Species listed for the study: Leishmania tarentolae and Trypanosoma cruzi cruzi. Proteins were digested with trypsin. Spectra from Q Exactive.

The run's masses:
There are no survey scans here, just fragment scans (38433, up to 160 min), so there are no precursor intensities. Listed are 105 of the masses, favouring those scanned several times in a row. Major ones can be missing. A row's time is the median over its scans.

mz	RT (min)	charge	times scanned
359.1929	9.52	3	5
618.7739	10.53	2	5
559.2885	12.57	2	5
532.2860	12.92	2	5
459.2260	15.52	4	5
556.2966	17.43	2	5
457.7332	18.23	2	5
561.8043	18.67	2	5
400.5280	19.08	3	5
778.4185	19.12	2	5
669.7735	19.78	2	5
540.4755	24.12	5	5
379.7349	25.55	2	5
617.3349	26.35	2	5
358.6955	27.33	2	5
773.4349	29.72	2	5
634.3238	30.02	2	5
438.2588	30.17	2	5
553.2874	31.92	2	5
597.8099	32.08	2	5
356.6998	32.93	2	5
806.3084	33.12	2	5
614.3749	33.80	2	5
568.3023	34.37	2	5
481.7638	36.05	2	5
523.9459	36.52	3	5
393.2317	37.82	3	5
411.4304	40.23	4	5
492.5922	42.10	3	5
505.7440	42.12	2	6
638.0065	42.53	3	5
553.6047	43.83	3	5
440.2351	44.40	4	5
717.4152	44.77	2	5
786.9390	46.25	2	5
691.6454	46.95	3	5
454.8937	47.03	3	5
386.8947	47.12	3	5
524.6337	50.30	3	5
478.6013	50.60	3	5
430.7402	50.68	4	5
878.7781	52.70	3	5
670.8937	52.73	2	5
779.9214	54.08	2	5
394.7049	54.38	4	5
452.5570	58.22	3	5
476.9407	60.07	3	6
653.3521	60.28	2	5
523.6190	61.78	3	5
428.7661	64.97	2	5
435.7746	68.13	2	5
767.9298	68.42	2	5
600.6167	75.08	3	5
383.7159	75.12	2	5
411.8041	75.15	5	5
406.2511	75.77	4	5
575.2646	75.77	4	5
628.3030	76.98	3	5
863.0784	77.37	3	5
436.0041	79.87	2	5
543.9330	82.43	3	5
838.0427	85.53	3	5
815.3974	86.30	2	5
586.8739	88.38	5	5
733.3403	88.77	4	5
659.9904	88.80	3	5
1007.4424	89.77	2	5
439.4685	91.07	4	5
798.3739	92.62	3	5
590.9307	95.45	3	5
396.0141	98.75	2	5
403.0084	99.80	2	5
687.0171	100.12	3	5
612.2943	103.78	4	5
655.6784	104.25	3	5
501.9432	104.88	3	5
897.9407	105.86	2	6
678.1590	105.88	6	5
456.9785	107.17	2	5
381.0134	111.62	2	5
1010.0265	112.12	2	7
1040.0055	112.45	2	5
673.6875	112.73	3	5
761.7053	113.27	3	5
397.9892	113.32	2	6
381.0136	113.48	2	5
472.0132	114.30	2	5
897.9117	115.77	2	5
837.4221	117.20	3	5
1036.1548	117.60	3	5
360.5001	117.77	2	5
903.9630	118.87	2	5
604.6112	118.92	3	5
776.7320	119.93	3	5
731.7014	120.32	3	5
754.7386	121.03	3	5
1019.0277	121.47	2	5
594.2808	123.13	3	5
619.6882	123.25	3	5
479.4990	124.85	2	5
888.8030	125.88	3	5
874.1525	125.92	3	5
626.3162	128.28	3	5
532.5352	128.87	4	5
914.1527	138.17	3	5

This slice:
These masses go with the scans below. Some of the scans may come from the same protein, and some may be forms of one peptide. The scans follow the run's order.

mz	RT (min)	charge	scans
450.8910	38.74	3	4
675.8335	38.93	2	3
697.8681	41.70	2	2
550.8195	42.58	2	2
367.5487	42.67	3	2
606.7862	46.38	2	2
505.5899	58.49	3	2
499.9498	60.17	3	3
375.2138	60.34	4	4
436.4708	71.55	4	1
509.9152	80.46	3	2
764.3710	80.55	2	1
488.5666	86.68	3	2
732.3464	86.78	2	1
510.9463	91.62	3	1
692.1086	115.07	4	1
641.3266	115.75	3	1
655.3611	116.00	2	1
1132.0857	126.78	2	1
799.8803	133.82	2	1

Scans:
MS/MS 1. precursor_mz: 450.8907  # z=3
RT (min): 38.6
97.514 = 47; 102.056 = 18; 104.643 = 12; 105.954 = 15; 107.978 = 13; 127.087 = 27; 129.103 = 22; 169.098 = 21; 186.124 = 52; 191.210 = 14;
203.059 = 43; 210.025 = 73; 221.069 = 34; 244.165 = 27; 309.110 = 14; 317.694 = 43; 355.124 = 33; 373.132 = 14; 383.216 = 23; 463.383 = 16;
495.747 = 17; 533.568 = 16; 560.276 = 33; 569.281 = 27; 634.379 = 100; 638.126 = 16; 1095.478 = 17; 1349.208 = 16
Interpretation: NVEENMPHRPK
Assignment confidence: strong, 90%
From: Putative ribosomal protein L2 (C3747_31g178, A0A2V2X2X6, Trypanosoma cruzi)
Identified fragments:
102.056 immonium E
129.103 y1-H2O
186.124 a2
244.165 y2
317.694 y5++
383.216 y6++
495.747 y8-H2O++
560.276 y9-H2O++
569.281 y9++
634.379 y5

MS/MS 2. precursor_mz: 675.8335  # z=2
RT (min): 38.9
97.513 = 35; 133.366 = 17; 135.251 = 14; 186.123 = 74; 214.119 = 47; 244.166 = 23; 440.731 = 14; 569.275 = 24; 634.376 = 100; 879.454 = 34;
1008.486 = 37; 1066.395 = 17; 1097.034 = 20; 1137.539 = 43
The same neutral mass as scan 1, in a different charge state and at about the same time. Recurring here: scan 1's y2, y5 and y9++.
Interpretation: NVEENMPHRPK
Assignment confidence: very strong, 99%
From: Putative ribosomal protein L2 (C3747_31g178, A0A2V2X2X6, Trypanosoma cruzi)
Identified fragments:
186.123 a2
214.119 b2
244.166 y2
569.275 y9++
634.376 y5
879.454 y7
1008.486 y8
1137.539 y9

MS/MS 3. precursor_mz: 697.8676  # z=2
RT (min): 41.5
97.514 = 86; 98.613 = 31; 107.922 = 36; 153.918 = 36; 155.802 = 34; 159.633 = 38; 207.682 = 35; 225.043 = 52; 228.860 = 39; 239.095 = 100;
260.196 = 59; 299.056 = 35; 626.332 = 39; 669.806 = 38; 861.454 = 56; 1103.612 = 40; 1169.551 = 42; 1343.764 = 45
Interpretation: QYNKSQTVADIK
Assignment confidence: strong, 90%
From: Putative ribosomal protein L2 (C3747_31g178, A0A2V2X2X6, Trypanosoma cruzi)
Identified fragments:
260.196 y2
861.454 y8
1103.612 y10

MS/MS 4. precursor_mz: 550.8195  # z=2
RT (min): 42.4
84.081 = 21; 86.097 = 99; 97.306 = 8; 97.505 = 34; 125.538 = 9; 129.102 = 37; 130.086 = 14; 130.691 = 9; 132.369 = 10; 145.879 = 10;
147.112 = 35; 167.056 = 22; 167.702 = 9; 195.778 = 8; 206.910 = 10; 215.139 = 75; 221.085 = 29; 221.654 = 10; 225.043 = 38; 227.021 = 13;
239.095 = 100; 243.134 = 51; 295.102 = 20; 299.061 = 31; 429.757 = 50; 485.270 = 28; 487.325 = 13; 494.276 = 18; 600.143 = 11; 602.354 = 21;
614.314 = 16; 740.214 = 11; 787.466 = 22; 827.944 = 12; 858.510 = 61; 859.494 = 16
Interpretation: LEAGKDVQLK
Assignment confidence: very strong, 99%
From: Putative ribosomal protein L2 (C3747_31g178, A0A2V2X2X6, Trypanosoma cruzi)
Identified fragments:
84.081 immonium K-NH3
86.097 immonium L/I
129.102 y1-H2O
130.086 y1-NH3
147.112 y1
215.139 a2
243.134 b2
429.757 y8++
485.270 y9-H2O++
487.325 y4
494.276 y9++
602.354 y5
614.314 b6
787.466 y7
858.510 y8

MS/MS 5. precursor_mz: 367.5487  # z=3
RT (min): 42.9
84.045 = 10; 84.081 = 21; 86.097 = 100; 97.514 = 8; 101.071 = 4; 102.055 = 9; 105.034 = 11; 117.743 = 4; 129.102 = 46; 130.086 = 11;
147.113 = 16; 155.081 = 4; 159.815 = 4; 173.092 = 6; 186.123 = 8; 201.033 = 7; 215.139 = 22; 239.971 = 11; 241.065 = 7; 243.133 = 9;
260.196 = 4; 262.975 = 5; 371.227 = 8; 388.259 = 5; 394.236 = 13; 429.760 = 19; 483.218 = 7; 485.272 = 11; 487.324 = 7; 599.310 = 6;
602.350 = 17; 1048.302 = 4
Same neutral mass as scan 4, in a different charge state and at about the same time. Shared peaks include that scan's b2, y1, y4, y5 and y8++.
Interpretation: LEAGKDVQLK
Assignment confidence: very strong, 99%
From: Putative ribosomal protein L2 (C3747_31g178, A0A2V2X2X6, Trypanosoma cruzi)
Identified fragments:
84.045 immonium E-H2O
84.081 immonium K-NH3
86.097 immonium L/I
101.071 immonium Q
102.055 immonium E
129.102 y1-H2O
130.086 y1-NH3
147.113 y1
186.123 int. GK
215.139 a2
243.133 b2
260.196 y2
371.227 y3-NH3
388.259 y3
394.236 y7++
429.760 y8++
485.272 y9-H2O++
487.324 y4
602.350 y5

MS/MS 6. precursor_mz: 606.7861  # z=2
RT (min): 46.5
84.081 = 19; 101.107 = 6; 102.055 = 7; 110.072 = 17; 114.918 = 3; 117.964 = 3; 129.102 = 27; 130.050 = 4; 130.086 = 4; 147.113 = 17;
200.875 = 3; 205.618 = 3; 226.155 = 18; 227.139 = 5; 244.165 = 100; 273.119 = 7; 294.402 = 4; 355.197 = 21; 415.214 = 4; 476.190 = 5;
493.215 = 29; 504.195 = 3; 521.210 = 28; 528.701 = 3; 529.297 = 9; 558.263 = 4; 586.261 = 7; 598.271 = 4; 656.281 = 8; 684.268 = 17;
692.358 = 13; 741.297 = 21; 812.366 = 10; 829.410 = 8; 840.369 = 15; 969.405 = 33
Interpretation: [Gln->pyro-Glu]-QGSQHYGVEPK
Assignment confidence: very strong, 99%
From: Putative ribosomal protein L2 (C3747_31g178, A0A2V2X2X6, Trypanosoma cruzi)
Identified fragments:
84.081 immonium K-NH3
101.107 immonium K
102.055 immonium E
110.072 immonium H
129.102 y1-H2O
130.086 y1-NH3
147.113 y1
226.155 y2-H2O
227.139 y2-NH3
244.165 y2
273.119 int. GSQ
355.197 y3-H2O
415.214 y7++
493.215 a5
521.210 b5
529.297 y5
598.271 precursor-NH3++
656.281 a6
684.268 b6
692.358 y6
741.297 b7
812.366 a8
829.410 y7
840.369 b8
969.405 b9

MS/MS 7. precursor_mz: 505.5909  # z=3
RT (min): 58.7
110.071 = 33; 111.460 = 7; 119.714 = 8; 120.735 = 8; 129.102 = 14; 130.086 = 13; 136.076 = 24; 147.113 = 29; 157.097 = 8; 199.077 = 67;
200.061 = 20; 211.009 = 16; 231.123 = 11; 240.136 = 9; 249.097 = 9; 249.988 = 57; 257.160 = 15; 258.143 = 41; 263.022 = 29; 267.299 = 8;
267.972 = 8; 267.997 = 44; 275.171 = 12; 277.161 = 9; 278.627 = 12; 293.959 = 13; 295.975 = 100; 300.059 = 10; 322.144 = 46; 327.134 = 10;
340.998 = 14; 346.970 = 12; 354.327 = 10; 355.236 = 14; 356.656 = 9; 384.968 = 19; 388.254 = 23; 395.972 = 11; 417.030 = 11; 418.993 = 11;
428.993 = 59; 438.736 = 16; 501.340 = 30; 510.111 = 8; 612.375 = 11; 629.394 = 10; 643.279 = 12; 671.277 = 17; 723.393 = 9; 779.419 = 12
Interpretation: SPEHGYSQQLLQK
Assignment confidence: very strong, 99%
From: Putative ribosomal protein L2 (C3747_31g178, A0A2V2X2X6, Trypanosoma cruzi)
Identified fragments:
110.071 immonium H
129.102 y1-H2O
130.086 y1-NH3
136.076 immonium Y
147.113 y1
157.097 a2
257.160 y2-H2O
258.143 y2-NH3
275.171 y2
327.134 b6-H2O++
355.236 int. QLL
388.254 y3
501.340 y4
612.375 y5-NH3
629.394 y5
643.279 a6
671.277 b6

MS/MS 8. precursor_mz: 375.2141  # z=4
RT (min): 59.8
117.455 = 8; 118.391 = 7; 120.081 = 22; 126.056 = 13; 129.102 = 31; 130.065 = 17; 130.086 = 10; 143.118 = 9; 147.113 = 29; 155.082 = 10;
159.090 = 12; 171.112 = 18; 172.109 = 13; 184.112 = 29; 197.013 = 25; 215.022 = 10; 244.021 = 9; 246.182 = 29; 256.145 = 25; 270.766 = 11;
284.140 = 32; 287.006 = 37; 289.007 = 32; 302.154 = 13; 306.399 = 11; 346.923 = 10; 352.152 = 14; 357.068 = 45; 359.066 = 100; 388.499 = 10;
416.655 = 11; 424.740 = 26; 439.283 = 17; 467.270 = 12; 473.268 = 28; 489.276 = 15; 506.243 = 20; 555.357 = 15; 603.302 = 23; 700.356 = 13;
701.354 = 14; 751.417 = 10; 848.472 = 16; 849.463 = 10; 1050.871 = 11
Interpretation: VAPWVPPPRHDVK
Assignment confidence: very strong, 99%
From: Ribosomal protein L9 domain-containing protein (LtaPh_0802300, A0A640K9C0, Leishmania tarentolae)
Identified fragments:
129.102 y1-H2O
130.086 y1-NH3
143.118 a2
147.113 y1
159.090 immonium W
171.112 b2
246.182 y2
424.740 y7++
473.268 y8++
506.243 int. PRHD
603.302 int. PPRHD
700.356 int. PPPRHD
751.417 y6
848.472 y7

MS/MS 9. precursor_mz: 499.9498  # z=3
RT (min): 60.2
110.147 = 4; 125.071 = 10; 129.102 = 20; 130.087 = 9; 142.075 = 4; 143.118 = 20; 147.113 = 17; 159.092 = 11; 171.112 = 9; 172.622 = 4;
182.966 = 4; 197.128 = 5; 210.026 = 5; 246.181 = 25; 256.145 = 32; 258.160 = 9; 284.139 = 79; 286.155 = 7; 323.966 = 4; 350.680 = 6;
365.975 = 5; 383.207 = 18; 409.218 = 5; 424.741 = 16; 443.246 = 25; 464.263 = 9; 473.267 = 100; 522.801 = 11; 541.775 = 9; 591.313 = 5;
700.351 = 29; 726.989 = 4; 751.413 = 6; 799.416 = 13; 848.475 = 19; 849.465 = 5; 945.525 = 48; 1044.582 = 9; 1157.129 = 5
The same neutral mass as scan 8, at another charge and at about the same time. Shared peaks include that scan's b2, y1, y2, y6, y7, y7++ and y8++.
Interpretation: VAPWVPPPRHDVK
Assignment confidence: very strong, 99%
From: Ribosomal protein L9 domain-containing protein (LtaPh_0802300, A0A640K9C0, Leishmania tarentolae)
Identified fragments:
129.102 y1-H2O
130.087 y1-NH3
143.118 a2
147.113 y1
159.092 immonium W
171.112 b2
197.128 int. VP
246.181 y2
256.145 int. PW-CO
258.160 int. WV-CO
284.139 int. PW
286.155 int. WV
383.207 int. PWV
424.741 y7++
443.246 y11+++
464.263 y8-H2O++
473.267 y8++
522.801 y9++
700.351 int. PPPRHD
751.413 y6
848.475 y7
945.525 y8

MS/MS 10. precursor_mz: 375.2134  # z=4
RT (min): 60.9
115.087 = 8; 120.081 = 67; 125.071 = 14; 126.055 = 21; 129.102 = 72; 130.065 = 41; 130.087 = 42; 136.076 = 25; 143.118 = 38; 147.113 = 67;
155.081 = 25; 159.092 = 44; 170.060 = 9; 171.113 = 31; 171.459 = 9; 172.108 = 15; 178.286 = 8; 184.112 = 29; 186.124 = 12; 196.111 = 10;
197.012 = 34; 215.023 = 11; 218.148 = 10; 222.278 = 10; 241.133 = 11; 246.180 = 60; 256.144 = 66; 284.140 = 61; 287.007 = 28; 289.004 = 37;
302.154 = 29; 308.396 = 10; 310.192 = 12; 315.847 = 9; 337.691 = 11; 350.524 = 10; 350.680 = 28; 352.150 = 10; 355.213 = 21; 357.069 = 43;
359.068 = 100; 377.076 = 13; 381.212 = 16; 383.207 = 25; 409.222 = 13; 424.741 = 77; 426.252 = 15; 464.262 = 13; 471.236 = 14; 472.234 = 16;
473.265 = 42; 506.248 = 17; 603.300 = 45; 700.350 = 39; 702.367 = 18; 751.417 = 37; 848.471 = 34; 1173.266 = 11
The same precursor as scan 8. Shared peaks include scan 8's b2, y1, y2, y6, y7, y7++ and y8++.
Interpretation: VAPWVPPPRHDVK
Assignment confidence: very strong, 99%
From: Ribosomal protein L9 domain-containing protein (LtaPh_0802300, A0A640K9C0, Leishmania tarentolae)
Identified fragments:
129.102 y1-H2O
130.087 y1-NH3
143.118 a2
147.113 y1
159.092 immonium W
171.113 b2
246.180 y2
315.847 y8+++
383.207 int. PWV
424.741 y7++
464.262 y8-H2O++
473.265 y8++
506.248 int. PRHD
603.300 int. PPRHD
700.350 int. PPPRHD
702.367 int. PPRHDV
751.417 y6
848.471 y7

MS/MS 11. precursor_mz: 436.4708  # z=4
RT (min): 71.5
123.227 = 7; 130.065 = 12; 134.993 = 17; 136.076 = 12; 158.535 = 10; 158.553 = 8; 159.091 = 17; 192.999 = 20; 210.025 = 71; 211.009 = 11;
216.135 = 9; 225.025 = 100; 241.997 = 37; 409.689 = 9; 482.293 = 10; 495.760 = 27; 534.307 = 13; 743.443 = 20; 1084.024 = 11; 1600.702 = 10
Interpretation: SKTYSWANRDPVYR
Assignment confidence: strong, 90%
From: Putative ribosomal protein L2 (C3747_31g178, A0A2V2X2X6, Trypanosoma cruzi)
Identified fragments:
136.076 immonium Y
159.091 b3++
216.135 b2
495.760 y8++
534.307 y4

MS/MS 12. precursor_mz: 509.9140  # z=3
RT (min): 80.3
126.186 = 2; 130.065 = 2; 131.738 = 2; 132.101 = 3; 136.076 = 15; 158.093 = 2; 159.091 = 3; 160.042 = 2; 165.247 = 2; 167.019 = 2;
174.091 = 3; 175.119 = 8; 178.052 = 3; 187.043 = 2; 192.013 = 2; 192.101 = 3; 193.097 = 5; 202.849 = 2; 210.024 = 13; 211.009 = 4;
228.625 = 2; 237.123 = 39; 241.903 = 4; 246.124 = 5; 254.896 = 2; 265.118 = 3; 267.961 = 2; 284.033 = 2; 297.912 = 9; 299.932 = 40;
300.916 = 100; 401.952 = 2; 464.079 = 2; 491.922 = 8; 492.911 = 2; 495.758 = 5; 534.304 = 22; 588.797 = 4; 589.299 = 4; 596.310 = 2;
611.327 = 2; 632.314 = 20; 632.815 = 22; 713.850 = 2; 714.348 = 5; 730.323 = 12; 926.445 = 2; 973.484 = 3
Interpretation: TYSWANRDPVYR
Assignment confidence: very strong, 99%
From: Putative ribosomal protein L2 (C3747_31g178, A0A2V2X2X6, Trypanosoma cruzi)
Identified fragments:
136.076 immonium Y
158.093 y1-NH3
159.091 immonium W
175.119 y1
237.123 a2
265.118 b2
495.758 y8++
534.304 y4
588.797 y9++
589.299 y9++ isotope
632.314 y10++
632.815 y10++ isotope
713.850 y11++
973.484 y8-NH3

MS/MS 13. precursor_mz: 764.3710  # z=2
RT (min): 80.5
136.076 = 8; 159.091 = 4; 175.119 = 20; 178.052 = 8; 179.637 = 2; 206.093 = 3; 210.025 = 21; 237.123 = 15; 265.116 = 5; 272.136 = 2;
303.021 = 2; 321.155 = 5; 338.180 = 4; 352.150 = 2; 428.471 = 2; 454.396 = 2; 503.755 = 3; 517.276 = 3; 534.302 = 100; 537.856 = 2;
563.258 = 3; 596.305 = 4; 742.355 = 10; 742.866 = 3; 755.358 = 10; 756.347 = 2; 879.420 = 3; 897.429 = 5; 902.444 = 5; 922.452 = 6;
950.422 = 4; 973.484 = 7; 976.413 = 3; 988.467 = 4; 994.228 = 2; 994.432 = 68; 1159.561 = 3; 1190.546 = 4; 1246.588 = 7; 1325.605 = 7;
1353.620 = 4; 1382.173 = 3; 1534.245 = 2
The same neutral mass as scan 12, at another charge and at about the same time. Shared peaks include scan 12's b2, y1 and y4.
Interpretation: TYSWANRDPVYR
Assignment confidence: very strong, 99%
From: Putative ribosomal protein L2 (C3747_31g178, A0A2V2X2X6, Trypanosoma cruzi)
Identified fragments:
136.076 immonium Y
159.091 immonium W
175.119 y1
237.123 a2
265.116 b2
272.136 int. RD
321.155 y2-NH3
338.180 y2
352.150 b3
517.276 y4-NH3
534.302 y4
755.358 precursor-H2O++
879.420 b7
902.444 y7-NH3
973.484 y8-NH3
976.413 b8-H2O
994.432 b8
1159.561 y9-NH3
1190.546 b10
1246.588 y10-NH3
1353.620 b11

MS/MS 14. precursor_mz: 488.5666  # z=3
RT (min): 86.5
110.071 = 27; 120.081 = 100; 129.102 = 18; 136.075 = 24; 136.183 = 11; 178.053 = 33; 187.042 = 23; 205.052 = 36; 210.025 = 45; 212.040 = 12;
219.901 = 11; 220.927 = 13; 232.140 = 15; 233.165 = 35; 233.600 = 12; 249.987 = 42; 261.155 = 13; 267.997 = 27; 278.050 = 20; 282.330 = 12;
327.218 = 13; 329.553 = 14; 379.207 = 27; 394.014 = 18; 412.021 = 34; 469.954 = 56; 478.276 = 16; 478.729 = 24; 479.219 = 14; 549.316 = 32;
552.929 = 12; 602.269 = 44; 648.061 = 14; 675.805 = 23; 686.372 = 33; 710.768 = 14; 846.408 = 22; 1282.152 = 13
Interpretation: LFDNQC[Carbamidomethyl]HAVFGR
Assignment confidence: very strong, 99%
From: Putative ribosomal protein L2 (C3747_31g178, A0A2V2X2X6, Trypanosoma cruzi)
Identified fragments:
110.071 immonium H
120.081 immonium F
232.140 y2
233.165 a2
261.155 b2
379.207 y3
478.276 y4
479.219 y8-NH3++
549.316 y5
602.269 y10++
675.805 y11++
686.372 y6
846.408 y7

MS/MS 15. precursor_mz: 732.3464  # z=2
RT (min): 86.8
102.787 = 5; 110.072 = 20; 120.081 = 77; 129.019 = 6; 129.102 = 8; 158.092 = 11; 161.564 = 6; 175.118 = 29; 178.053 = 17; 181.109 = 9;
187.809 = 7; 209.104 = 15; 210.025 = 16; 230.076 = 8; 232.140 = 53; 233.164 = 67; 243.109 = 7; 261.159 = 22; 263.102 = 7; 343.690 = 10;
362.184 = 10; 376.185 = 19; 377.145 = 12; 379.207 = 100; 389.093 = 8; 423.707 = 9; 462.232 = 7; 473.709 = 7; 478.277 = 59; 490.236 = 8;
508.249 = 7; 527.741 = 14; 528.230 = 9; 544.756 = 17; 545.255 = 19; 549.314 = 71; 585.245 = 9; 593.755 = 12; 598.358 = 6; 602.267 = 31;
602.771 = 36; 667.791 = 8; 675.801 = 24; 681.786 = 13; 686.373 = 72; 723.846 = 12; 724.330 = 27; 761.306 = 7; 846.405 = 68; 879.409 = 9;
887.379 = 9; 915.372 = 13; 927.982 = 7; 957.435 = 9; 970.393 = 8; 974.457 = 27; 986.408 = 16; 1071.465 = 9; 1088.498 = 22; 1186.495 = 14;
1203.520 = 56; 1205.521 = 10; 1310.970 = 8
The same neutral mass as scan 14, at another charge and at about the same time. Shared peaks include that scan's y2, y3, y4, y5, y6, y7, y10++ and y11++.
Interpretation: LFDNQC[Carbamidomethyl]HAVFGR
Assignment confidence: very strong, 99%
From: Putative ribosomal protein L2 (C3747_31g178, A0A2V2X2X6, Trypanosoma cruzi)
Identified fragments:
110.072 immonium H
120.081 immonium F
158.092 y1-NH3
175.118 y1
181.109 int. HA-CO
209.104 int. HA
230.076 int. DN
232.140 y2
233.164 a2
243.109 int. NQ
261.159 b2
263.102 int. FD
343.690 y6++
362.184 y3-NH3
376.185 b3
377.145 int. FDN
379.207 y3
423.707 y7++
462.232 a4
478.277 y4
490.236 b4
544.756 y9++
545.255 y9++ isotope
549.314 y5
593.755 y10-NH3++
602.267 y10++
602.771 y10++ isotope
675.801 y11++
686.373 y6
846.405 y7
887.379 a7
915.372 b7
957.435 y8-NH3
974.457 y8
986.408 b8
1071.465 y9-NH3
1088.498 y9
1186.495 y10-NH3
1203.520 y10

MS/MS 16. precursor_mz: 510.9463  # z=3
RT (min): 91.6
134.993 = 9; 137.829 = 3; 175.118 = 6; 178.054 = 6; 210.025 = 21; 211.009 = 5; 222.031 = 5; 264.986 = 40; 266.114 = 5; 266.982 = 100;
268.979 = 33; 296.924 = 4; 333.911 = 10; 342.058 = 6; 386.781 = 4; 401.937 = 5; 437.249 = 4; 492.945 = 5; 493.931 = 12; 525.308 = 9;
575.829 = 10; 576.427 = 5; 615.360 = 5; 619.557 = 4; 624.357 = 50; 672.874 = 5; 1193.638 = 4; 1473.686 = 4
Interpretation: EGPPTTLRLEYVR
Assignment confidence: very strong, 99%
From: Putative ribosomal protein L2 (C3747_31g178, A0A2V2X2X6, Trypanosoma cruzi)
Identified fragments:
175.118 y1
266.114 b3-H2O
437.249 y3
525.308 y8++
575.829 y9++
624.357 y10++

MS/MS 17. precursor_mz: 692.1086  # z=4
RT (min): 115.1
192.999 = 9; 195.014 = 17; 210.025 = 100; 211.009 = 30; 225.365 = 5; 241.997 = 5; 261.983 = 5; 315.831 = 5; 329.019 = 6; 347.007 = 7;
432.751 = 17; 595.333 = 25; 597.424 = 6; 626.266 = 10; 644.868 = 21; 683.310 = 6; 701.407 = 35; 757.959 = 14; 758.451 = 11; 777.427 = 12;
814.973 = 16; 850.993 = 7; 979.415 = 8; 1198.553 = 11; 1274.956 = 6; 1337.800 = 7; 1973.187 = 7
Interpretation: VSSHPAGGGN[Deamidated]GGSANLLVPLDWRIHPR
Assignment confidence: strong, 85%
From: Putative ribosomal protein L2 (C3747_31g178, A0A2V2X2X6, Trypanosoma cruzi)
Identified fragments:
432.751 y6++
595.333 y9++
626.266 b15++
644.868 y10++
701.407 y11++
757.959 y12++
814.973 y13++
979.415 b12

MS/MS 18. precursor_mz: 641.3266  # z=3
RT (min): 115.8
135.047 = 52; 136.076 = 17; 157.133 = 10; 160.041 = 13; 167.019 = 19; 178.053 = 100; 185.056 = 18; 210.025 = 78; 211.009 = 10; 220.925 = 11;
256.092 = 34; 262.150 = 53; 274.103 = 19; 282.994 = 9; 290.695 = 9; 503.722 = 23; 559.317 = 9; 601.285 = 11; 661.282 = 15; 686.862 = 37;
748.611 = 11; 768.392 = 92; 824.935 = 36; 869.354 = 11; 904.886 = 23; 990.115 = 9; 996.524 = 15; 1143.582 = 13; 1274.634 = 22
Interpretation: DSALYNAVLAREELDSR
Assignment confidence: strong, 90%
From: Uncharacterized protein (C3747_60g46, A0A2V2WRX3, Trypanosoma cruzi)
Identified fragments:
136.076 immonium Y
185.056 b2-H2O
256.092 b3-H2O
262.150 y2
274.103 b3
686.862 y12++
768.392 y13++
824.935 y14++

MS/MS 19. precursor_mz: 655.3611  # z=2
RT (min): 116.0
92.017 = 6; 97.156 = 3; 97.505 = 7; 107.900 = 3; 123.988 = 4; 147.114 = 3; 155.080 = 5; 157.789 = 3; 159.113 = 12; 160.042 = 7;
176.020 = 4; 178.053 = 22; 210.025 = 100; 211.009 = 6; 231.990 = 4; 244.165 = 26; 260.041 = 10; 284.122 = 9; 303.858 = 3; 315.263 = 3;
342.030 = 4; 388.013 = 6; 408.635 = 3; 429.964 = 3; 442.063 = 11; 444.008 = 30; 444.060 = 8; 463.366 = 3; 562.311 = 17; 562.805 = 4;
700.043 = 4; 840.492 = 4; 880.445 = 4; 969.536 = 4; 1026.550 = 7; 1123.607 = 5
Interpretation: SVPGEWLSPIPK
Assignment confidence: very strong, 99%
From: Uncharacterized protein (C3747_60g46, A0A2V2WRX3, Trypanosoma cruzi)
Identified fragments:
147.114 y1
159.113 a2
244.165 y2
284.122 int. PGE
562.311 y10++
840.492 y7
969.536 y8
1026.550 y9
1123.607 y10

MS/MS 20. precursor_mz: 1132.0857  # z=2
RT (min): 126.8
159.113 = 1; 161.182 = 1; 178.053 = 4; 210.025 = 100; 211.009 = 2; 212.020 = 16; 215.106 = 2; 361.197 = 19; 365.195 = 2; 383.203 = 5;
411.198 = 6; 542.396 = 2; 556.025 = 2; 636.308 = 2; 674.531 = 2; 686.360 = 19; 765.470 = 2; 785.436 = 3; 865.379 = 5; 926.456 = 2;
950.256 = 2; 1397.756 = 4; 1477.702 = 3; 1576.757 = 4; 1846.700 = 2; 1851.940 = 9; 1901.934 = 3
Interpretation: VSSHPAGGGN[Deamidated]GGSANLLVPLDWR as its M+1 isotope
Assignment confidence: strong, 90%
From: Putative ribosomal protein L2 (C3747_31g178, A0A2V2X2X6, Trypanosoma cruzi)
Identified fragments:
159.113 a2
361.197 y2
383.203 a4
411.198 b4
636.308 b7
686.360 y5
785.436 y6
865.379 b10
926.456 y19++
1397.756 y13
1477.702 b17
1576.757 b18
1851.940 y19
1901.934 b21

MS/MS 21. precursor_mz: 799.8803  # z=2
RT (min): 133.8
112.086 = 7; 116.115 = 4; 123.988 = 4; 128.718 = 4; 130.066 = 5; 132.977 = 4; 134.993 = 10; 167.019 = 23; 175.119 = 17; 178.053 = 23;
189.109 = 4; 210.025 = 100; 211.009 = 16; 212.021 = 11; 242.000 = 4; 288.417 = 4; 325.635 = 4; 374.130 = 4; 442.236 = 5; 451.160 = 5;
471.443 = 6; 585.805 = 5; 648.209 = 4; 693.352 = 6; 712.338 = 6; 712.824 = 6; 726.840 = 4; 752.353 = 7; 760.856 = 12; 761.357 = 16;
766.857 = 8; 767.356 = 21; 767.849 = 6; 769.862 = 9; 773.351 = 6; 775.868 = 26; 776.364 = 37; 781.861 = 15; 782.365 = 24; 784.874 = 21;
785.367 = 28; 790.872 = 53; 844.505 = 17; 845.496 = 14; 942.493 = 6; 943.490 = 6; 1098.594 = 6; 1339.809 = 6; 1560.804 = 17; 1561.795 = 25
Interpretation: no peptide assigned

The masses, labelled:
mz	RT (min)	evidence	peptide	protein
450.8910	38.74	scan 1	NVEENMPHRPK	Putative ribosomal protein L2 (A0A2V2X2X6)
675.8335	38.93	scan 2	NVEENMPHRPK	Putative ribosomal protein L2 (A0A2V2X2X6)
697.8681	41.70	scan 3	QYNKSQTVADIK	Putative ribosomal protein L2 (A0A2V2X2X6)
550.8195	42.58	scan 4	LEAGKDVQLK	Putative ribosomal protein L2 (A0A2V2X2X6)
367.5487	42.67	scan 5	LEAGKDVQLK	Putative ribosomal protein L2 (A0A2V2X2X6)
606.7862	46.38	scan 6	[Gln->pyro-Glu]-QGSQHYGVEPK	Putative ribosomal protein L2 (A0A2V2X2X6)
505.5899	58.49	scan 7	SPEHGYSQQLLQK	Putative ribosomal protein L2 (A0A2V2X2X6)
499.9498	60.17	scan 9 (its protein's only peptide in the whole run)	VAPWVPPPRHDVK	Ribosomal protein L9 domain-containing protein (A0A640K9C0) (rests on one peptide)
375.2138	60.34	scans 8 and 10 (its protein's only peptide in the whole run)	VAPWVPPPRHDVK	Ribosomal protein L9 domain-containing protein (A0A640K9C0) (rests on one peptide)
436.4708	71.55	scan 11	SKTYSWANRDPVYR	Putative ribosomal protein L2 (A0A2V2X2X6)
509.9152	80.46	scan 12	TYSWANRDPVYR	Putative ribosomal protein L2 (A0A2V2X2X6)
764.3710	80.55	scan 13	TYSWANRDPVYR	Putative ribosomal protein L2 (A0A2V2X2X6)
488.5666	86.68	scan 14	LFDNQC[Carbamidomethyl]HAVFGR	Putative ribosomal protein L2 (A0A2V2X2X6)
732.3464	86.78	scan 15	LFDNQC[Carbamidomethyl]HAVFGR	Putative ribosomal protein L2 (A0A2V2X2X6)
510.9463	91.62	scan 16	EGPPTTLRLEYVR	Putative ribosomal protein L2 (A0A2V2X2X6)
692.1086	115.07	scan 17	VSSHPAGGGN[Deamidated]GGSANLLVPLDWRIHPR	Putative ribosomal protein L2 (A0A2V2X2X6)
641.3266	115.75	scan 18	DSALYNAVLAREELDSR	Uncharacterized protein (A0A2V2WRX3)
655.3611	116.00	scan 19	SVPGEWLSPIPK	Uncharacterized protein (A0A2V2WRX3)
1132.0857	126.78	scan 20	VSSHPAGGGN[Deamidated]GGSANLLVPLDWR as its M+1 isotope	Putative ribosomal protein L2 (A0A2V2X2X6)
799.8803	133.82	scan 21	unassigned	-

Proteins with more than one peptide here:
- Scans 1, 2, 3, 4, 5, 6, 7, 11, 12, 13, 14, 15, 16, 17 and 20: 11 peptides of Putative ribosomal protein L2 (C3747_31g178, A0A2V2X2X6, Trypanosoma cruzi). These scans cover residues 73-93, 110-135, 316-327, 343-353, 361-387 and 405-430 of its 430 residues.
- Scans 18 and 19: 2 peptides of Uncharacterized protein (C3747_60g46, A0A2V2WRX3, Trypanosoma cruzi). These scans cover residues 87-98 and 169-185 of its 625 residues.